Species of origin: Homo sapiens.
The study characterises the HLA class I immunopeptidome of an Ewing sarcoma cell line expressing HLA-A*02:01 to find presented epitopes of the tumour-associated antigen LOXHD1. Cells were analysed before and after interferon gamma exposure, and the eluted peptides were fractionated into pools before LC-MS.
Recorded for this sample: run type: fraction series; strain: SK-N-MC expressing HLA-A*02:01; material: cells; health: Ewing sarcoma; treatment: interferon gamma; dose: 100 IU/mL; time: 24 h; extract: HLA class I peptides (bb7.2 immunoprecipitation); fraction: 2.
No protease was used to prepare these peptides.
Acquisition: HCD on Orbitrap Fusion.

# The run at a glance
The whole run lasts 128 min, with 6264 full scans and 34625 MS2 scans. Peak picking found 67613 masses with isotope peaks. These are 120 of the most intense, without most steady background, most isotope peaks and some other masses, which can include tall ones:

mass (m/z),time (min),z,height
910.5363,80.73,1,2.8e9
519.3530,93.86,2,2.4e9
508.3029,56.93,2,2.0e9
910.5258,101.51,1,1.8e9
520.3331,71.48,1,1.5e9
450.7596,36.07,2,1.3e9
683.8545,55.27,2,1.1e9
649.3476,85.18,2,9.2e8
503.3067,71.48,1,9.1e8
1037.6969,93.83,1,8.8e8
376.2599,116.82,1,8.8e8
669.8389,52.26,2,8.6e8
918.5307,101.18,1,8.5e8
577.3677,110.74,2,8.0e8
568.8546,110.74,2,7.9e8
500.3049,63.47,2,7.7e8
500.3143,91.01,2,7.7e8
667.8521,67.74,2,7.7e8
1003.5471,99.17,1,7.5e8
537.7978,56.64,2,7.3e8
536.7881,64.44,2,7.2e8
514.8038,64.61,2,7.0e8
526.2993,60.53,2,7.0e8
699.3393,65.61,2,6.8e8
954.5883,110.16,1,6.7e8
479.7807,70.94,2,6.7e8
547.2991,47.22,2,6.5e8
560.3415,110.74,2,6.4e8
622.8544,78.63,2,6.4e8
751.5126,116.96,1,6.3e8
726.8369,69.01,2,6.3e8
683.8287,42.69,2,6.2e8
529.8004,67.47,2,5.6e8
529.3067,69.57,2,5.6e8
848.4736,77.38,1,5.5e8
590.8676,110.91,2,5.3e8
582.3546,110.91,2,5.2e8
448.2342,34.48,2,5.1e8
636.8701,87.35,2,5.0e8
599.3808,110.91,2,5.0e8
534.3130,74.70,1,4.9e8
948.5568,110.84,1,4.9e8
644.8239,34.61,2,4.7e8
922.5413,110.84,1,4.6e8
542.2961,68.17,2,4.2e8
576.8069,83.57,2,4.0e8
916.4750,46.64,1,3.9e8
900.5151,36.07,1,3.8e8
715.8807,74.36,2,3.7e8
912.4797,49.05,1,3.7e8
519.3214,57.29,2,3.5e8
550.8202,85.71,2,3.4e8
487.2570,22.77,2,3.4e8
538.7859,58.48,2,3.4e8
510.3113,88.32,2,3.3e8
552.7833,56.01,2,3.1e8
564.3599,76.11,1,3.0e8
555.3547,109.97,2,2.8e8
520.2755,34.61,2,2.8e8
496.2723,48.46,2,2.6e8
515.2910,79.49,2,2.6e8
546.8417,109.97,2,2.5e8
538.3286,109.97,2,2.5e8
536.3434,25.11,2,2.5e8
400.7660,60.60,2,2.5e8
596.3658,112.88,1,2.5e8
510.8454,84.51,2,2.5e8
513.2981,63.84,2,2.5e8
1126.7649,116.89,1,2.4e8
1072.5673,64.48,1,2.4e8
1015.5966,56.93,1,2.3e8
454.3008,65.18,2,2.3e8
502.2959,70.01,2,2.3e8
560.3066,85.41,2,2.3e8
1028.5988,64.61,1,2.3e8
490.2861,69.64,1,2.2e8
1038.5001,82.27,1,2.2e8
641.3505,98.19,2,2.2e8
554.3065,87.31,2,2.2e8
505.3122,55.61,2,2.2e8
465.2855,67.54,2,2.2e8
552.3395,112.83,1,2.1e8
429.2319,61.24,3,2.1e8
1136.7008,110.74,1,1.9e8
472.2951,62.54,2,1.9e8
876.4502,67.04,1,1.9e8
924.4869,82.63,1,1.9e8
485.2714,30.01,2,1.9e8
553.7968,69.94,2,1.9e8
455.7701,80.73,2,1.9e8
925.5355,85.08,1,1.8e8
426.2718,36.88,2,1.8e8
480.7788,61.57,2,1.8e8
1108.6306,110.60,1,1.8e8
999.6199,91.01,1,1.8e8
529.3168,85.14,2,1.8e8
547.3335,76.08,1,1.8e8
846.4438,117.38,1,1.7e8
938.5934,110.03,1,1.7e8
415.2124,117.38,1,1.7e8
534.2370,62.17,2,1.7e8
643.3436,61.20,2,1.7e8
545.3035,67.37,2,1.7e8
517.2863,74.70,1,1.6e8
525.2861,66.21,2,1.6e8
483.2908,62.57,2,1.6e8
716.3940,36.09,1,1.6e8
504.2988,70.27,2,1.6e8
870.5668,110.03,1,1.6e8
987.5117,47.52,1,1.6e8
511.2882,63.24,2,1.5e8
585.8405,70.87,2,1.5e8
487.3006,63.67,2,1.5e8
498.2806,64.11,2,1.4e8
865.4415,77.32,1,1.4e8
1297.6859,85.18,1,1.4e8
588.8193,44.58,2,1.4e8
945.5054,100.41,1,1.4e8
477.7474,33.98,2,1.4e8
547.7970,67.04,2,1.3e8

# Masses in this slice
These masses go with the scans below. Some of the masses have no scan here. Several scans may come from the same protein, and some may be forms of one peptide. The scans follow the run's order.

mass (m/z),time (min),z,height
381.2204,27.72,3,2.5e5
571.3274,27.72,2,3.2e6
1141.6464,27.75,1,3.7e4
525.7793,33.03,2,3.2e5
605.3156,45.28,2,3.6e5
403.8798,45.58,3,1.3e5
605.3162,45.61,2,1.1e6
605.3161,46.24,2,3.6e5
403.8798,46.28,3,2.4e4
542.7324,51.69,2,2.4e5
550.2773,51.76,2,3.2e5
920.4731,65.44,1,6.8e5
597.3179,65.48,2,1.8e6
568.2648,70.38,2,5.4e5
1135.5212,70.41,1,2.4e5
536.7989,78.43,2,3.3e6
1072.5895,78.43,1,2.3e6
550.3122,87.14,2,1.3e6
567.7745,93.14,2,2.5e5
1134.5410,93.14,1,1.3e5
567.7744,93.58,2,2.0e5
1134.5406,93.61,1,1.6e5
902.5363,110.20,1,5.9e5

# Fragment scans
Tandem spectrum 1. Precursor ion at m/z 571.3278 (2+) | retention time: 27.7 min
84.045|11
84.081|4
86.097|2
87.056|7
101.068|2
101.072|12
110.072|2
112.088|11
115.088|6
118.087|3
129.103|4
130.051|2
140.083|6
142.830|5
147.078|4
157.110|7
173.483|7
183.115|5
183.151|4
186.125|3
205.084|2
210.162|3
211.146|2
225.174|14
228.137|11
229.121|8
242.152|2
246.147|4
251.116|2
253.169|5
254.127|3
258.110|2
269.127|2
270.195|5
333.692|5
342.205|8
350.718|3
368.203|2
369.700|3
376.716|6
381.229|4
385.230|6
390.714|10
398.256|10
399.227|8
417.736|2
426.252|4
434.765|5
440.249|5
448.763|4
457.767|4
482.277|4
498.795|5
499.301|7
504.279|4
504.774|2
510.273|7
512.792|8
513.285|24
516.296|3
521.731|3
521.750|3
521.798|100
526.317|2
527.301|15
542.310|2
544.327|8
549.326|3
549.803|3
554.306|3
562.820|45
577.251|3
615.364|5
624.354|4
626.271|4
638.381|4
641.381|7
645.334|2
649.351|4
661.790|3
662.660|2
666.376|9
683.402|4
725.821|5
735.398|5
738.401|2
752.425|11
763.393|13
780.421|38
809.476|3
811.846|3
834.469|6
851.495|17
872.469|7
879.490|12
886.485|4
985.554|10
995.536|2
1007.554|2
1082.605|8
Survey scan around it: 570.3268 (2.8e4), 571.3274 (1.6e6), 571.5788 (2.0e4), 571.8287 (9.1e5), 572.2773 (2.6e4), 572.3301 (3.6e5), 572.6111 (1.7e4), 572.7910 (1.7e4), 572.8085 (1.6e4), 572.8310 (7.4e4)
Interpreted peaks: parent-NH3++ (562.820) | b6-NH3 (780.421) | b4 (527.301) | imm(Q) (101.072) | b7-NH3 (879.490) | y2-H2O (228.137) | imm(R-NH3) (112.088) | imm(E-H2O) (84.045) | b6-NH3++ (390.714) | y8 (985.554) | b3 (398.256) | b5-NH3 (666.376) | y2-NH3 (229.121) | b8++ (512.792) | b6++ (399.227) | b5++ (342.205) | imm(N) (87.056) | y7 (872.469) | b4-NH3 (510.273) | a4 (499.301) | b2-NH3 (253.169) | b5-NH3++ (333.692) | b2 (270.195) | y5 (615.364) | b7-NH3++ (440.249) | b7++ (448.763) | b3-NH3 (381.229) | y2 (246.147) | b5 (683.402) | b8-NH3++ (504.279) | y1 (118.087) | imm(L/I) (86.097) | b8-NH3 (1007.554)
Possible peptides:
1. RLQERNVQV (99%)

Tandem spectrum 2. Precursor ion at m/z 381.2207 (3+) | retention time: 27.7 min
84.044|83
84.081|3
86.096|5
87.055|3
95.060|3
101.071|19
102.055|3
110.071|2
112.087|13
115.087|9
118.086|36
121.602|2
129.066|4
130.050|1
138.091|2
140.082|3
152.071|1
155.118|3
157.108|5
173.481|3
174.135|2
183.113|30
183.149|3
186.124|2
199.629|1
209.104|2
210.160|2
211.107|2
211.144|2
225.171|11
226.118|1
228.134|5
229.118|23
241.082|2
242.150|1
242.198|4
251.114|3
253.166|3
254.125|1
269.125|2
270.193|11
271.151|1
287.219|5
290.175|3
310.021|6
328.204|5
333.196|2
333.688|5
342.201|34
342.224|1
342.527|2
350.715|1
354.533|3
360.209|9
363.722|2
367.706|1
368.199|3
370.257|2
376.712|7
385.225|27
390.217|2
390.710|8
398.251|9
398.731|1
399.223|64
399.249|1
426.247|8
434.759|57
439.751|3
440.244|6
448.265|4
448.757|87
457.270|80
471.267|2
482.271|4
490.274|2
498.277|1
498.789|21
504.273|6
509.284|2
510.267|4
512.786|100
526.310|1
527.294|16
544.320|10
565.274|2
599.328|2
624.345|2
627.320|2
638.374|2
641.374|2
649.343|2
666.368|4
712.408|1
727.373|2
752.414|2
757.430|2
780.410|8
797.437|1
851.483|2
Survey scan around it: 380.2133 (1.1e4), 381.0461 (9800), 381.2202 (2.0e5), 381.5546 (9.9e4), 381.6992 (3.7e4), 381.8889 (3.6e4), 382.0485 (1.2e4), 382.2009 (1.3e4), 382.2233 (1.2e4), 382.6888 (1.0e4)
The same neutral mass as scan 1, at another charge and at about the same time. The peaks in common include that scan's b2, b3, b4, b5++, b6++, b7++, b8++ and y1.
Interpreted peaks: b8++ (512.786) | b7++ (448.757) | imm(E-H2O) (84.044) | b6++ (399.223) | y1 (118.086) | b5++ (342.201) | y2-NH3 (229.118) | imm(Q) (101.071) | b4 (527.294) | imm(R-NH3) (112.087) | b2 (270.193) | b3 (398.251) | b6-NH3++ (390.710) | b6-NH3 (780.410) | b7-NH3++ (440.244) | b8-NH3++ (504.273) | imm(L/I) (86.096) | y2-H2O (228.134) | b5-NH3++ (333.688) | b4-NH3 (510.267) | a2 (242.198) | b5-NH3 (666.368) | imm(N) (87.055) | b2-NH3 (253.166) | imm(E) (102.055) | b7-H2O++ (439.751) | a3 (370.257) | y6-NH3 (727.373) | b4-H2O (509.284) | b5-H2O++ (333.196) | b6-H2O++ (390.217) | int(RNVQ) (498.277) | int(RN) (271.151) | int(LQ) (242.150) | b3++ (199.629) | b6 (797.437)
Possible peptides:
1. RLQERNVQV (99%)

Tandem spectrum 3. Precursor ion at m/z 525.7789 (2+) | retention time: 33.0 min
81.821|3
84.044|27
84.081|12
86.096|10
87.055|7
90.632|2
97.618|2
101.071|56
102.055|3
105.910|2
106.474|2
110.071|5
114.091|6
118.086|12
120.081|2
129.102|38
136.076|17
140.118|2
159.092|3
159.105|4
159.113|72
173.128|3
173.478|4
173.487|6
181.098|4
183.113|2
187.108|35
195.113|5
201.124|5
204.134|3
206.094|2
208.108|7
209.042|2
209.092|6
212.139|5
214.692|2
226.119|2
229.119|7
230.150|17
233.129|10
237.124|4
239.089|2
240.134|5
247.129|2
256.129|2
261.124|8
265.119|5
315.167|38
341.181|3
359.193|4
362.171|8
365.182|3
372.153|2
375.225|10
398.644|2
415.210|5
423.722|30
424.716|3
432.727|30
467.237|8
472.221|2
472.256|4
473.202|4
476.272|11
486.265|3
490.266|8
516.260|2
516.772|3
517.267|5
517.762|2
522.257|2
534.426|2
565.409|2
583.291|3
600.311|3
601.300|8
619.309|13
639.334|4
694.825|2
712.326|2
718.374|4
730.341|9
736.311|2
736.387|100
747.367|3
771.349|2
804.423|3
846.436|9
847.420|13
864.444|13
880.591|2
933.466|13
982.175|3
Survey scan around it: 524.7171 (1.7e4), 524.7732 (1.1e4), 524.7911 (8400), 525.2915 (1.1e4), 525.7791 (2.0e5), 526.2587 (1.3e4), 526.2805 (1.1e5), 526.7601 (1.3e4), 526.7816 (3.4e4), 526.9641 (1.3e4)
Interpreted peaks: y6 (736.387) | a2 (159.113) | imm(Q) (101.071) | b3 (315.167) | b2 (187.108) | y7-H2O++ (423.722) | y7++ (432.727) | imm(E-H2O) (84.044) | int(TK) (230.150) | imm(Y) (136.076) | b8 (933.466) | int(PYTKE) (619.309) | y7 (864.444) | y7-NH3 (847.420) | imm(K-NH3) (84.081) | y1 (118.086) | y4 (476.272) | y3 (375.225) | int(PY-CO) (233.129) | y7-H2O (846.436) | int(PYTK) (490.266) | int(PY) (261.124) | b8++ (467.237) | int(PYT) (362.171) | y2-H2O (229.119) | int(TK-H2O) (212.139) | int(YT) (265.119) | parent-NH3++ (517.267) | int(TKE) (359.193) | y5 (639.334) | y6-H2O (718.374) | int(YT-CO) (237.124) | parent-H2O++ (516.772) | int(TKE-H2O) (341.181) | b7 (804.423) | imm(E) (102.055) | int(YTKE) (522.257) | y2 (247.129) | int(QP) (226.119)
Possible peptides:
1. SVQPYTKEV (99%)

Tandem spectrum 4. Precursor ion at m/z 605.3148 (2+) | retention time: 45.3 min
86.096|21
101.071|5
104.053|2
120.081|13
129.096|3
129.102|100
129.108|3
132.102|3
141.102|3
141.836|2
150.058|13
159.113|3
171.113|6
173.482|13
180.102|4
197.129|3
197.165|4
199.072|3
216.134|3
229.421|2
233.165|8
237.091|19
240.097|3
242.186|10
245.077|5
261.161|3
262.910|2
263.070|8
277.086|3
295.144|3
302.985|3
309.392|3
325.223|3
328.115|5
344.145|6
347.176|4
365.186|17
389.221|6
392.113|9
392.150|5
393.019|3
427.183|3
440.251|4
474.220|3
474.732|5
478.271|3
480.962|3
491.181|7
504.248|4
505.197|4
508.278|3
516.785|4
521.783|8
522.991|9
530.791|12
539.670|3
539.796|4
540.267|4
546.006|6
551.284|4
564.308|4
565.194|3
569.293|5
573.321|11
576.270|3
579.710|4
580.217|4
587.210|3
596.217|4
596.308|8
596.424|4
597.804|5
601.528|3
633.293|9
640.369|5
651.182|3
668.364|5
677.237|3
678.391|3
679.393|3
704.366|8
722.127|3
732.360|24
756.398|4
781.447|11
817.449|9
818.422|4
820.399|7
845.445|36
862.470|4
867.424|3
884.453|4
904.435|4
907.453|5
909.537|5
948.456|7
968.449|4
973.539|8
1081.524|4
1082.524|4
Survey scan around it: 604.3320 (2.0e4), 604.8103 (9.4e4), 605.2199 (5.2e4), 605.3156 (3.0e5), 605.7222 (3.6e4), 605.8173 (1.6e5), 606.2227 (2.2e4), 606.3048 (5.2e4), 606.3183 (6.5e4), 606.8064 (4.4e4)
Interpreted peaks: b7 (845.445) | b6 (732.360) | imm(L/I) (86.096) | y2 (237.091) | y3 (365.186) | y1 (150.058) | b9++ (530.791) | b7-CH4SO (781.447) | b2 (242.186) | int(M(ox)DE) (392.113) | a7 (817.449) | b5 (633.293) | parent-H2O++ (596.308) | a6 (704.366) | b9-H2O++ (521.783) | b8 (973.539) | int(M(ox)DEV) (491.181) | b3 (389.221) | int(DEV) (344.145) | b5-CH4SO (569.293) | b8-CH4SO (909.537) | b6-CH4SO (668.364) | int(LM(ox)DE) (505.197) | b4-CH4SO (440.251) | y9 M+1 (1082.524) | y9 (1081.524) | y8 (968.449) | b4 (504.248) | y3-H2O (347.176) | b3-CH4SO (325.223) | y4 (478.271) | imm(M) (104.053)
Possible peptides:
1. KLM(ox)DEVIKSM (99%)

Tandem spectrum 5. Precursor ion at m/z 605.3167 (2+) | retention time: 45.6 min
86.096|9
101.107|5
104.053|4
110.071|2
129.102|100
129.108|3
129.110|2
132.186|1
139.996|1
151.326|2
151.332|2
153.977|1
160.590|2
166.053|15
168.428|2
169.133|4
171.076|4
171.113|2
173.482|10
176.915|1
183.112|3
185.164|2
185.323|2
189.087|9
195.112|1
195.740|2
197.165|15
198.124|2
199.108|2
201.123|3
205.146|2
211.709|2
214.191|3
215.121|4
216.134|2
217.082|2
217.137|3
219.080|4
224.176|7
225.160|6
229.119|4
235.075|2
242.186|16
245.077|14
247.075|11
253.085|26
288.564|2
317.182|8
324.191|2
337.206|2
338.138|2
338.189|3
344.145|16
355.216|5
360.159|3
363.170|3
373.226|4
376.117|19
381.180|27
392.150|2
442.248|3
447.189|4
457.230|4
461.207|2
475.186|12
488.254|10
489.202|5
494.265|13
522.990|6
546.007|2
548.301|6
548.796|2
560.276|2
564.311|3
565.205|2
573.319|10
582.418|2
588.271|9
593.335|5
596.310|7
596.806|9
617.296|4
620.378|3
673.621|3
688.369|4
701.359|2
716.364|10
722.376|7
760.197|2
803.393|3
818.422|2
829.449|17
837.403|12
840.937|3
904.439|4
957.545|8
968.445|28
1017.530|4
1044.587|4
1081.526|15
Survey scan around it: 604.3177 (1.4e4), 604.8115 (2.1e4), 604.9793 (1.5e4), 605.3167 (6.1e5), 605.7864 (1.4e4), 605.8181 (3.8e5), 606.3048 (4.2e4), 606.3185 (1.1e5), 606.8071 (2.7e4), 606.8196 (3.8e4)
The same precursor as scan 4 and at about the same time. A modification may sit on another residue here, which would move the fragments between the two sites. Shared peaks include that scan's b2, y8 and y9.
Interpreted peaks: y8 (968.445) | y3 (381.180) | y2 (253.085) | int(MDE) (376.117) | b7 (829.449) | int(DEV) (344.145) | b2 (242.186) | y9 (1081.526) | y1 (166.053) | int(DE) (245.077) | y4 (494.265) | y7 (837.403) | int(MDEV) (475.186) | int(MD) (247.075) | b6 (716.364) | b4 (488.254) | parent-CH4SO++ (573.319) | y2-CH4SO (189.087) | imm(L/I) (86.096) | parent-NH3++ (596.806) | b8 (957.545) | y3-CH4SO (317.182) | parent-H2O++ (596.310) | b2-H2O (224.176) | y6 (722.376) | b2-NH3 (225.160) | a1 (101.107) | y5 (593.335) | b3-H2O (355.216) | int(LMDE) (489.202) | a6 (688.369) | b5 (617.296) | int(MD-CO) (219.080) | b3 (373.226) | y8-CH4SO (904.439) | imm(M) (104.053) | int(EV) (229.119) | int(DEVI) (457.230) | y9-CH4SO (1017.530) | y3-H2O (363.170) | int(EV-CO) (201.123) | a2 (214.191) | int(LMD) (360.159) | int(KS) (216.134) | int(KS-H2O) (198.124) | y2-H2O (235.075) | int(DE-CO) (217.082)
Possible peptides:
1. KLMDEVIKSM(ox) (99%)

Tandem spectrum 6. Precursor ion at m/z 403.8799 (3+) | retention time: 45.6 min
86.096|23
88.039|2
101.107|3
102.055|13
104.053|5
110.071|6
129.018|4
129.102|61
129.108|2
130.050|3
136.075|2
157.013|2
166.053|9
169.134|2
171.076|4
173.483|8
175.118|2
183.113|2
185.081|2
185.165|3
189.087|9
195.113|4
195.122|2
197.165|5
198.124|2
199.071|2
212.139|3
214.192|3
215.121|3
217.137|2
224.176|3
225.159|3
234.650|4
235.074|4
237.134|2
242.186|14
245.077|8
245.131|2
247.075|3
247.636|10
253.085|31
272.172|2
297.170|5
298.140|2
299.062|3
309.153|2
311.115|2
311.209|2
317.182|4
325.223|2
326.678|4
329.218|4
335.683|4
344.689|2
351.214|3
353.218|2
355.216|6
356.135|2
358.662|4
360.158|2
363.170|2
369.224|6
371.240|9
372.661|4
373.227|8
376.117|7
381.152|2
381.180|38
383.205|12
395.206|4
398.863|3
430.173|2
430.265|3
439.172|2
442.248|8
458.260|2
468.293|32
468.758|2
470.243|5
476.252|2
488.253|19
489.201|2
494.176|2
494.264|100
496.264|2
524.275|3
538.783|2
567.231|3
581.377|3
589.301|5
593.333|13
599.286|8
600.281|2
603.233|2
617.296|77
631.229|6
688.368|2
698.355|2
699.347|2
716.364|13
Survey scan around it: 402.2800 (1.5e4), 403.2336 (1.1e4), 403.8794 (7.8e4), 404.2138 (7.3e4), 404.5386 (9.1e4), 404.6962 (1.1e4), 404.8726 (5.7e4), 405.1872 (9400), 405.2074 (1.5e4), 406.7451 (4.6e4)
The same neutral mass as scan 5, at another charge and at about the same time. The peaks in common include that scan's b4, b5, b6, y1, y2, y3, y4 and y5.
Interpreted peaks: y4 (494.264) | b5 (617.296) | y3 (381.180) | y2 (253.085) | imm(L/I) (86.096) | b4 (488.253) | b2 (242.186) | b6 (716.364) | imm(E) (102.055) | y5 (593.333) | y4++ (247.636) | y2-CH4SO (189.087) | y1 (166.053) | b3 (373.227) | b5-H2O (599.286) | int(DE) (245.077) | int(MDE) (376.117) | b3-H2O (355.216) | b4-H2O (470.243) | y5++ (297.170) | a5 (589.301) | imm(M) (104.053) | y3-CH4SO (317.182) | int(IKS) (329.218) | y2-H2O (235.074) | y4-CH4SO (430.265) | int(MD) (247.075) | a1 (101.107) | a2 (214.192) | b2-H2O (224.176) | b2-NH3 (225.159) | int(IKS-H2O) (311.209) | int(LMD) (360.158) | b5++ (309.153) | int(LMDE) (489.201) | y4-H2O (476.252) | y3-H2O (363.170) | int(LM) (245.131) | b6-H2O (698.355) | int(LM-CO) (217.137) | a6 (688.368) | imm(D) (88.039)
Possible peptides:
1. KLMDEVIKSM(ox) (99%)

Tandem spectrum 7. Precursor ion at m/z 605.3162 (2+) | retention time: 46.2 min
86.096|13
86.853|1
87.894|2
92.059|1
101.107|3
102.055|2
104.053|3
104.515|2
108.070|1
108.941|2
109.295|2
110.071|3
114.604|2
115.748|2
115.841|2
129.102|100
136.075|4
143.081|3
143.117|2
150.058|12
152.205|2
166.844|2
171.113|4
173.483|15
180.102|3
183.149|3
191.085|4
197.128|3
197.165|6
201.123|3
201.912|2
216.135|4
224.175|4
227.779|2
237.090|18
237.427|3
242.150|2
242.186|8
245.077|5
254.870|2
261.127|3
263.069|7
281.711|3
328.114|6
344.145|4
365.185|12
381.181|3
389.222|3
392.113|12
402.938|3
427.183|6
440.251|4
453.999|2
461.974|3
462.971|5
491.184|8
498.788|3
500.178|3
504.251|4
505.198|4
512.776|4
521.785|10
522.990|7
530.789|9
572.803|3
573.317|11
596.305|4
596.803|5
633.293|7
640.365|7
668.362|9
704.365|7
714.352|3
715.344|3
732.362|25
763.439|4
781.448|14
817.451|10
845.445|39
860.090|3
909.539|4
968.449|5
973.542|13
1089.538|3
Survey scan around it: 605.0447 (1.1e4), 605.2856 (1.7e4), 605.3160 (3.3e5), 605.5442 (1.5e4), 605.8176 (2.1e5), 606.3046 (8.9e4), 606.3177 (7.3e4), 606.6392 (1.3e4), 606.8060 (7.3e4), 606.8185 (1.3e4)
The same precursor as scan 4. Recurring here: scan 4's b6, b7, b8, b9++, y1, y2, y3 and y8.
Interpreted peaks: b7 (845.445) | b6 (732.362) | y2 (237.090) | b7-CH4SO (781.448) | imm(L/I) (86.096) | b8 (973.542) | y1 (150.058) | y3 (365.185) | int(M(ox)DE) (392.113) | parent-CH4SO++ (573.317) | b9-H2O++ (521.785) | a7 (817.451) | b6-CH4SO (668.362) | b9++ (530.789) | b2 (242.186) | int(M(ox)DEV) (491.184) | a6 (704.365) | b5 (633.293) | y8 (968.449) | parent-NH3++ (596.803) | int(DEV) (344.145) | parent-H2O++ (596.305) | b4-CH4SO (440.251) | b8-CH4SO (909.539) | int(LM(ox)DE) (505.198) | b2-H2O (224.175) | b4 (504.251) | imm(M) (104.053) | b6-H2O (714.352) | b3 (389.222) | a1 (101.107) | imm(E) (102.055)
Possible peptides:
1. KLM(ox)DEVIKSM (99%)

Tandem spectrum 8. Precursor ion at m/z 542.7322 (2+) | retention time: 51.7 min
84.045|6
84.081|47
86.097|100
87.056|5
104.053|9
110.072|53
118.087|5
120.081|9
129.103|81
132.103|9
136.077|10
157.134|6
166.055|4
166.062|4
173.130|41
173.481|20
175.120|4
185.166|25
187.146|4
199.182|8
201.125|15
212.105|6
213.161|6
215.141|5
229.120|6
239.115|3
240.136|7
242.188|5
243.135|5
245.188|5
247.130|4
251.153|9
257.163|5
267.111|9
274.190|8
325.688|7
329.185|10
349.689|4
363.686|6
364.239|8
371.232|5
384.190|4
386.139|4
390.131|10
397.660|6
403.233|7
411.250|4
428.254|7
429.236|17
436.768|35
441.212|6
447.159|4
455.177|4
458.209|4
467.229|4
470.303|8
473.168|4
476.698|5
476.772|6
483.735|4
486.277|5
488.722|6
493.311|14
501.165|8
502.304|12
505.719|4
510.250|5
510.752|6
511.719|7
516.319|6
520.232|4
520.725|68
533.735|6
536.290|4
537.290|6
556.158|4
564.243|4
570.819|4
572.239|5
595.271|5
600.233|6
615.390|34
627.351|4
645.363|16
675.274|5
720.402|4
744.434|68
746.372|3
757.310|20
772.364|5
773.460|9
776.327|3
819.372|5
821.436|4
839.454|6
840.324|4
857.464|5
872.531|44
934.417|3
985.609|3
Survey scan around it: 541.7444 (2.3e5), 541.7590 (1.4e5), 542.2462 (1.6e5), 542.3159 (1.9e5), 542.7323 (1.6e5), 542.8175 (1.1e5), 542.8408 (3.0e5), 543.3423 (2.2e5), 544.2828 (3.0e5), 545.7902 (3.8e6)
Interpreted peaks: no ion series assigned
Possible peptides: not identified

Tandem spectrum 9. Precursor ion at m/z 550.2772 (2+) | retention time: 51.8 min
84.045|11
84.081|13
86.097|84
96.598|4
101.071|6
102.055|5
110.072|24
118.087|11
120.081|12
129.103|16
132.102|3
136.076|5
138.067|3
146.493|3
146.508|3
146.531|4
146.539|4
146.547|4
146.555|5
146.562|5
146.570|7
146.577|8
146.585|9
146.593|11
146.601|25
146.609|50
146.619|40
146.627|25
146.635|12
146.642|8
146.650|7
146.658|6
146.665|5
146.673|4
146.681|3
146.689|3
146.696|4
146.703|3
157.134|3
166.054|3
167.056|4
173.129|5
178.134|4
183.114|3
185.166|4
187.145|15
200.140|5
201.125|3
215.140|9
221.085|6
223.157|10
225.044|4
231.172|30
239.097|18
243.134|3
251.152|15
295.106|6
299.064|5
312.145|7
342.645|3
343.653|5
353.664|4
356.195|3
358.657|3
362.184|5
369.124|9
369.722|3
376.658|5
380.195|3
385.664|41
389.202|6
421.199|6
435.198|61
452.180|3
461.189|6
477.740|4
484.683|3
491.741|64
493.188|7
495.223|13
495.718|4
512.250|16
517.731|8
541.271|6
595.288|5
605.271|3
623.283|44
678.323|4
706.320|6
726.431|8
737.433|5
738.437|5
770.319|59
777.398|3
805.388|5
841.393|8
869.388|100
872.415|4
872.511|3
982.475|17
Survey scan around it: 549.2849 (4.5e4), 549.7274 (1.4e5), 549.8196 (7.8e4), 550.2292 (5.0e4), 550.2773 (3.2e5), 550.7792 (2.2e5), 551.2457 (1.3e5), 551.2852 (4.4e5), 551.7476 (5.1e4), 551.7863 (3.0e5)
Interpreted peaks: b7 (869.388) | imm(L/I) (86.097) | b8++ (491.741) | b7++ (435.198) | b6 (770.319) | b5 (623.283) | b6++ (385.664) | y2 (231.172) | imm(H) (110.072) | b8 (982.475) | b2 (251.152) | b4 (495.223) | y1 (118.087) | imm(E-H2O) (84.045) | a2 (223.157) | int(LE-CO) (215.140) | a7 (841.393) | b5++ (312.145) | b6-CH4SO (706.320) | parent-H2O++ (541.271) | imm(Q) (101.071) | b3-H2O (362.184) | b6-H2O++ (376.658) | imm(E) (102.055) | a5 (595.288) | b7-CH4SO (805.388) | b3 (380.195) | b5-H2O (605.271) | int(LE) (243.134)
Possible peptides:
1. HLEDQM(ox)VLV (99%)

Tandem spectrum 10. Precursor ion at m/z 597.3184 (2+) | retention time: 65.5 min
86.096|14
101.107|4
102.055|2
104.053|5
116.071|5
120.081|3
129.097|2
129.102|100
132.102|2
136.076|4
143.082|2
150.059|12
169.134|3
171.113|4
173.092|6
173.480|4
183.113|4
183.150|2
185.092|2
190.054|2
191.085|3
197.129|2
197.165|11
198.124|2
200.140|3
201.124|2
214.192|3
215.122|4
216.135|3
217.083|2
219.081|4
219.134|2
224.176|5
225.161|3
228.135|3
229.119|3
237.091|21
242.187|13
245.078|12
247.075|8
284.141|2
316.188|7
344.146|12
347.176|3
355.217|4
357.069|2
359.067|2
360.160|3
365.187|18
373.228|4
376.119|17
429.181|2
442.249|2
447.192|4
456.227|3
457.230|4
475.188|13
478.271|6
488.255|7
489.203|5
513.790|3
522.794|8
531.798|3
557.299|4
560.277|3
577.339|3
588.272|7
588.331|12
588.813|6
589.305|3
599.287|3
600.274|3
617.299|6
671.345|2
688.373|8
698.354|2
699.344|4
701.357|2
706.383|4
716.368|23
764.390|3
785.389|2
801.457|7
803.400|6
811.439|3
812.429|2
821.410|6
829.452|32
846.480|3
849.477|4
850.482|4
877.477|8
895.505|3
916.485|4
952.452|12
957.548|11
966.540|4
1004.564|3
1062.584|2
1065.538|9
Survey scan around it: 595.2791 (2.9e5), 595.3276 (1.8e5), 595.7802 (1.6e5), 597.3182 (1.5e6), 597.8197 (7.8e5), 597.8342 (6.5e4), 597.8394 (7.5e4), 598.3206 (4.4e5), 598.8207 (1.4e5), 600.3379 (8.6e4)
Compared with scan 4, the neutral mass is about 15.99 Da lighter. Shared peaks include that scan's b2, y1, y2, y3 and y4. Shifted by that mass: that scan's b3 to 373.228, b4 to 488.255, b5 to 617.299, b6 to 716.368, b7 to 829.452.
Interpreted peaks: b7 (829.452) | b6 (716.368) | y2 (237.091) | y3 (365.187) | int(MDE) (376.119) | imm(L/I) (86.096) | int(MDEV) (475.188) | b2 (242.187) | int(DE) (245.078) | y1 (150.059) | y8 (952.452) | int(DEV) (344.146) | b8 (957.548) | y9 (1065.538) | int(MD) (247.075) | b9++ (522.794) | y6-H2O (688.373) | b4 (488.255) | a7 (801.457) | b5 (617.299) | y7 (821.410) | y4 (478.271) | y7-H2O (803.400) | imm(M) (104.053) | int(LMDE) (489.203) | b2-H2O (224.176) | y2-H2O (219.081) | int(DEVI) (457.230) | y6 (706.383) | b3-H2O (355.217) | b3 (373.228) | a1 (101.107) | b6-NH3 (699.344) | b2-NH3 (225.161) | y3-H2O (347.176) | int(LMD) (360.160) | a2 (214.192) | int(EV) (229.119) | int(KS) (216.135) | b9-H2O++ (513.790) | b5-H2O (599.287) | b5-NH3 (600.274) | a5 (589.305) | y5 (577.339) | b7-H2O (811.439) | int(DE-CO) (217.083) | int(EV-CO) (201.124) | b7-NH3 (812.429) | b6-H2O (698.354) | int(KS-H2O) (198.124) | imm(E) (102.055)
Possible peptides:
1. KLMDEVIKSM (99%)

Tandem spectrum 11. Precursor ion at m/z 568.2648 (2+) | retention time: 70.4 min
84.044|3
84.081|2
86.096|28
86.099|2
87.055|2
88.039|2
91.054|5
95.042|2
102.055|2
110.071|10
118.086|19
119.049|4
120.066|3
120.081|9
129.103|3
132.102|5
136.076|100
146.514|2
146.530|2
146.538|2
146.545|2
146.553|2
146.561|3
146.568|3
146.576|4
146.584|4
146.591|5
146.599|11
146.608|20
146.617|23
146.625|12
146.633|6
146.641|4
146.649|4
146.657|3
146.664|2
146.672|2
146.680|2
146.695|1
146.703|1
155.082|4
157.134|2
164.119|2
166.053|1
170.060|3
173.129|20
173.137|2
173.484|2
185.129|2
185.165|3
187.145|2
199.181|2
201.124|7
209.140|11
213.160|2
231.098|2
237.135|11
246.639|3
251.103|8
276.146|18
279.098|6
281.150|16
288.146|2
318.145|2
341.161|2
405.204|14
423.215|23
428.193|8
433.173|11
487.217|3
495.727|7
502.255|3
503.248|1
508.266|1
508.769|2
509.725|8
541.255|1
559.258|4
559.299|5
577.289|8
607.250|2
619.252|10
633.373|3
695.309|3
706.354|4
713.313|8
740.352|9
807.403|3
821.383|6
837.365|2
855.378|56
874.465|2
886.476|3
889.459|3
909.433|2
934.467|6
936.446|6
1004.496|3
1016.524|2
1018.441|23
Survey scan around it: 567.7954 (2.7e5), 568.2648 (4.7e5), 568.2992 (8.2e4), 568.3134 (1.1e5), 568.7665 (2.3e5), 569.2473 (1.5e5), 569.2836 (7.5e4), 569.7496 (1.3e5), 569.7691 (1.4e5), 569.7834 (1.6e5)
Interpreted peaks: imm(Y) (136.076) | b7 (855.378) | b8 (1018.441) | b3 (423.215) | y1 (118.086) | y2 (281.150) | b3-H2O (405.204) | int(PGYD) (433.173) | a2 (209.140) | b2 (237.135) | imm(H) (110.071) | b6 (740.352) | b7++ (428.193) | b8++ (509.725) | int(YD-CO) (251.103) | y6 (713.313) | b5 (577.289) | int(YD) (279.098) | parent-H2O++ (559.258) | int(PG) (155.082) | y6-H2O (695.309) | b4-H2O (502.255) | int(WPG) (341.161) | int(PGY) (318.145) | b7-H2O (837.365) | imm(D) (88.039)
Possible peptides:
1. HVWPGYDYV (99%)

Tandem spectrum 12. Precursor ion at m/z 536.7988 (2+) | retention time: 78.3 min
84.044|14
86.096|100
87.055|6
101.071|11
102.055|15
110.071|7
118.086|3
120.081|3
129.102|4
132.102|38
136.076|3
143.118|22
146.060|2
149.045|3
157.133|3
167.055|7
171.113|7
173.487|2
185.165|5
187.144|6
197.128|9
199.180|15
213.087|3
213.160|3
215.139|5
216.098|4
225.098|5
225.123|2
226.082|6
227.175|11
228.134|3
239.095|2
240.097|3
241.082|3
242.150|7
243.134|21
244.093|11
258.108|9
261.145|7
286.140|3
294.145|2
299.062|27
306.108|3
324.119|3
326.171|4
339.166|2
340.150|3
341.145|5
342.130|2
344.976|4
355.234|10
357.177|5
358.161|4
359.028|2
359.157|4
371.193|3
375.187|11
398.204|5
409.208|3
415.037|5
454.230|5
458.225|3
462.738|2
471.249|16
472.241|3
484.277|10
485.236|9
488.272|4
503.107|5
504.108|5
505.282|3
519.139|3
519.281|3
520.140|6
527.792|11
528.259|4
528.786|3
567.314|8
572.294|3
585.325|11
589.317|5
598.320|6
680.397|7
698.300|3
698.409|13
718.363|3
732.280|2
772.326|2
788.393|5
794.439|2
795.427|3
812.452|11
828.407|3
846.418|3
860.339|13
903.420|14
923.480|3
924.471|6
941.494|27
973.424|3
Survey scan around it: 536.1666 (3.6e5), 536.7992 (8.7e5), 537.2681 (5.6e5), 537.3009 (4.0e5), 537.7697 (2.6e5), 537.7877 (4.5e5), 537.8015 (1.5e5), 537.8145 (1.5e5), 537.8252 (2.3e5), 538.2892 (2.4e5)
Interpreted peaks: imm(L/I) (86.096) | y1 (132.102) | b8 (941.494) | y2-H2O (243.134) | y4-NH3 (471.249) | a2 (199.180) | imm(E) (102.055) | imm(E-H2O) (84.044) | b6 (698.409) | int(NE) (244.093) | b7 (812.452) | y3 (375.187) | b2 (227.175) | b5 (585.325) | parent-H2O++ (527.792) | imm(Q) (101.071) | b3 (355.234) | b4 (484.277) | int(TL-H2O) (197.128) | int(QE) (258.108) | b5-H2O (567.314) | b6-H2O (680.397) | int(LQ) (242.150) | y2 (261.145) | imm(N) (87.055) | int(TL-CO) (187.144) | int(NE-H2O) (226.082) | b8-NH3 (924.471) | int(QET-H2O) (341.145) | y3-H2O (357.177) | y5 (589.317) | int(TL) (215.139) | y4 (488.272) | int(QET) (359.157) | int(NE-CO) (216.098) | y3-NH3 (358.161) | int(LQET) (472.241) | y6 (718.363) | y7 (846.418) | b8-H2O (923.480) | int(LN) (228.134) | y7-H2O (828.407) | int(LQE) (371.193) | int(QE-H2O) (240.097) | y5-NH3 (572.294) | int(ETLN) (458.225) | b7-NH3 (795.427) | b7-H2O (794.439)
Possible peptides:
1. ILQETLNEL (99%)

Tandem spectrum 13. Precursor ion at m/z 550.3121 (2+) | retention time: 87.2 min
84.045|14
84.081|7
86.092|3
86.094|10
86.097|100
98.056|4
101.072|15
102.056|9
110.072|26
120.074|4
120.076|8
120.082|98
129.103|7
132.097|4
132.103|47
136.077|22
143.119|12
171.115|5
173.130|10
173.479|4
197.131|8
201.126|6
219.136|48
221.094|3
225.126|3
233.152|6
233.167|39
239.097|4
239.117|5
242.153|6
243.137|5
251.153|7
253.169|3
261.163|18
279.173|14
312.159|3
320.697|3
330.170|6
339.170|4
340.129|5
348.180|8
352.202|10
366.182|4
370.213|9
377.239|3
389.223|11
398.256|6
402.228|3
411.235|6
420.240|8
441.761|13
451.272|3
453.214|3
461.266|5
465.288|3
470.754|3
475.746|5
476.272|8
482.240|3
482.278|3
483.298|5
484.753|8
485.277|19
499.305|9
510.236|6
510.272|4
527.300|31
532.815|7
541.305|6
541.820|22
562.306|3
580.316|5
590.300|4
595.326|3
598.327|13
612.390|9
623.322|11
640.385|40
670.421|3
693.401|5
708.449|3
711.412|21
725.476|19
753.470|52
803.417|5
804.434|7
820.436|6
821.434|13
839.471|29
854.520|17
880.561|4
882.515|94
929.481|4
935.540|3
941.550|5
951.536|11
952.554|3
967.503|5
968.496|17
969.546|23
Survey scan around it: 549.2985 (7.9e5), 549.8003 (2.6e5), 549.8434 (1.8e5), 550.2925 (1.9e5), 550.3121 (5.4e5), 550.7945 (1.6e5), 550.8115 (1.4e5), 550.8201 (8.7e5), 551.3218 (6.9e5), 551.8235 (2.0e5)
Interpreted peaks: imm(L/I) (86.097) | imm(F) (120.082) | y1 (132.103) | a2 (233.167) | y7 (839.471) | imm(H) (110.072) | y6 (711.412) | b4-NH3 (485.277) | b2 (261.163) | imm(Q) (101.072) | imm(Q-NH3) (84.045) | y5 (598.327) | b3 (389.223) | y3-H2O (352.202) | y3 (370.213) | y7++ (420.240) | y7-H2O++ (411.235) | y2 (233.152) | y4++ (242.153) | y5-H2O (580.316) | y4 (483.298) | y6-H2O (693.401) | int(DLH) (366.182) | y4-H2O (465.288) | y8 (952.554)
Possible peptides:
1. FLQIDLHTL (99%)

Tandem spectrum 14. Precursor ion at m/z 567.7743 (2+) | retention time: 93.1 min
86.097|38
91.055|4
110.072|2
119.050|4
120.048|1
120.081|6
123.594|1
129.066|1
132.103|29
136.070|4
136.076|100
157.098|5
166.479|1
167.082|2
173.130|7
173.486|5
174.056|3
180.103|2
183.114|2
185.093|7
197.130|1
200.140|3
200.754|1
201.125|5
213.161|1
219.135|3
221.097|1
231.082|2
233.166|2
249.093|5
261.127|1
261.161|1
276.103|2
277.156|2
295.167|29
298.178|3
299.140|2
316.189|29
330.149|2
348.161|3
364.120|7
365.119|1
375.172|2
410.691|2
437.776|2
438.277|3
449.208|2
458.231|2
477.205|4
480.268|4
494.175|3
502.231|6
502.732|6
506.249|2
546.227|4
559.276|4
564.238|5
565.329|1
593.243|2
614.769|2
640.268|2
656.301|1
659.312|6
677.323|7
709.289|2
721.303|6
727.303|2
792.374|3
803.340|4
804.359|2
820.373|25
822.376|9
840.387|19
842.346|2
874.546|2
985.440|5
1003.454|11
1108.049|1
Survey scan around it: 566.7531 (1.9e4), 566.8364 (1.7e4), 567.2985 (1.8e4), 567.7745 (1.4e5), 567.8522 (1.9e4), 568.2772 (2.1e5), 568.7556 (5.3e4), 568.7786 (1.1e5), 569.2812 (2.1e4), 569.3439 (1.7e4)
Interpreted peaks: imm(Y) (136.076) | imm(L/I) (86.097) | y1 (132.103) | y2 (295.167) | b7 (840.387) | b8 (1003.454) | b7-H2O (822.376) | a2 (173.130) | b6 (677.323) | int(M(ox)TD) (364.120) | b6-H2O (659.312) | b2 (201.125) | b5 (564.238) | int(M(ox)T) (249.093) | b8-H2O (985.440) | int(IM(ox)TD) (477.205) | b5-H2O (546.227) | b3 (348.161) | b2-H2O (183.114) | b3-H2O (330.149) | y2-H2O (277.156) | int(M(ox)T-H2O) (231.082) | y3 (458.231) | b4 (449.208) | int(M(ox)T-CO) (221.097) | int(IM(ox)) (261.127)
Possible peptides:
1. SIM(ox)TDLYYL (99%)

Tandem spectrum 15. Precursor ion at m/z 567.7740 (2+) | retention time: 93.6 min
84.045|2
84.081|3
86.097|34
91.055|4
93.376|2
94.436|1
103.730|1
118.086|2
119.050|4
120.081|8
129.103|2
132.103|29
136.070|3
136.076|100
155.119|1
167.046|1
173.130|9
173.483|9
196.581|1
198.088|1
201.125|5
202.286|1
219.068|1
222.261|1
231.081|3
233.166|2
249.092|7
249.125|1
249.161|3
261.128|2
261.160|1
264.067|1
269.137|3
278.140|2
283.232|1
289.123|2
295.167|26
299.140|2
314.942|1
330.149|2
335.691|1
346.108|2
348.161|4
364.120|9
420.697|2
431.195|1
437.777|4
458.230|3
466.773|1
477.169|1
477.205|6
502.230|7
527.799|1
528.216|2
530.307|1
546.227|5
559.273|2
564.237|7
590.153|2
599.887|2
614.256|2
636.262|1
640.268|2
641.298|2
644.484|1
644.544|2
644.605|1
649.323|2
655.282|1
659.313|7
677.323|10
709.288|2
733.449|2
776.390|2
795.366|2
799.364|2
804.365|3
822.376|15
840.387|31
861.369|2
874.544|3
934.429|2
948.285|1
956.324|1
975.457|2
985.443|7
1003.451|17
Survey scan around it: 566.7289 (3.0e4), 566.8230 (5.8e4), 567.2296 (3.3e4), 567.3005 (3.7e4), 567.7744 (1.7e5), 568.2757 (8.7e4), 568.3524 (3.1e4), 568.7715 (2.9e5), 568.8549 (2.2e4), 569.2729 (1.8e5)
Same precursor as scan 14 and at about the same time. Shared peaks include that scan's b3, b5, b6, b7, b8, y1, y2 and y3.
Interpreted peaks: imm(Y) (136.076) | imm(L/I) (86.097) | b7 (840.387) | y1 (132.103) | y2 (295.167) | b8 (1003.451) | b7-H2O (822.376) | b6 (677.323) | a2 (173.130) | int(M(ox)TD) (364.120) | b6-H2O (659.313) | b5 (564.237) | int(M(ox)T) (249.092) | b8-H2O (985.443) | int(IM(ox)TD) (477.205) | b5-H2O (546.227) | b2 (201.125) | b3 (348.161) | y3 (458.230) | int(M(ox)T-H2O) (231.081) | int(IM(ox)) (261.128) | y7 (934.429) | int(M(ox)TD-H2O) (346.108) | b3-H2O (330.149) | a6 (649.323) | b7-CH4SO (776.390) | a8 (975.457) | b4-H2O (431.195)
Possible peptides:
1. SIM(ox)TDLYYL (99%)

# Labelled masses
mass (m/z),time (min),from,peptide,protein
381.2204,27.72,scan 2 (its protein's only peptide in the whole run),RLQERNVQV,PSPH (rests on one peptide)
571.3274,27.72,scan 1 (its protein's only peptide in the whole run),RLQERNVQV,PSPH (rests on one peptide)
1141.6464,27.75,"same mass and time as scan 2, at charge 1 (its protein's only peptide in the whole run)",RLQERNVQV,PSPH (rests on one peptide)
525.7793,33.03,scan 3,SVQPYTKEV,STAT2
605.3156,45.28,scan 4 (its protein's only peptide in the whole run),KLM(ox)DEVIKSM,EXOSC8 (rests on one peptide)
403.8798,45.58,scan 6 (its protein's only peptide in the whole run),KLMDEVIKSM(ox),EXOSC8 (rests on one peptide)
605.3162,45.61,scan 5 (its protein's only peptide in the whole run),KLMDEVIKSM(ox),EXOSC8 (rests on one peptide)
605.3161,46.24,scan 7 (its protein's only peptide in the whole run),KLM(ox)DEVIKSM,EXOSC8 (rests on one peptide)
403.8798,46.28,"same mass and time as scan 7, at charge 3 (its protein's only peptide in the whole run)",KLM(ox)DEVIKSM,EXOSC8 (rests on one peptide)
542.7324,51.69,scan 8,no label,-
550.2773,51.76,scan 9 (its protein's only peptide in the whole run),HLEDQM(ox)VLV,CCS (rests on one peptide)
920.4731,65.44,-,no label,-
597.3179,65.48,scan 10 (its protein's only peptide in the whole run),KLMDEVIKSM,EXOSC8 (rests on one peptide)
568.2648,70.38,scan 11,HVWPGYDYV,DDR2
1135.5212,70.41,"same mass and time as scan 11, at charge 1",HVWPGYDYV,DDR2
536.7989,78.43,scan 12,ILQETLNEL,STAT2
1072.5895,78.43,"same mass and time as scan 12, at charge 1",ILQETLNEL,STAT2
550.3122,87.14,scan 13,FLQIDLHTL,DDR2
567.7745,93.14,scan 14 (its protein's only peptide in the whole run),SIM(ox)TDLYYL,FUT8 (rests on one peptide)
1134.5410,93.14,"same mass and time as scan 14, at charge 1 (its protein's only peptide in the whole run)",SIM(ox)TDLYYL,FUT8 (rests on one peptide)
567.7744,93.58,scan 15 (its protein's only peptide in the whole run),SIM(ox)TDLYYL,FUT8 (rests on one peptide)
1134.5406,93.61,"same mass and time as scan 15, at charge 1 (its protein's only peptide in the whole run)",SIM(ox)TDLYYL,FUT8 (rests on one peptide)
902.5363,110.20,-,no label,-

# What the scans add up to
- Scans 3 and 12: 2 peptides of Signal transducer and activator of transcription 2 (STAT2, P52630). These scans cover residues 198-206 and 627-635 of its 851 residues.
- Scans 11 and 13: 2 peptides of Discoidin domain-containing receptor 2 (DDR2, Q16832). These scans cover residues 86-94 and 249-257 of its 855 residues.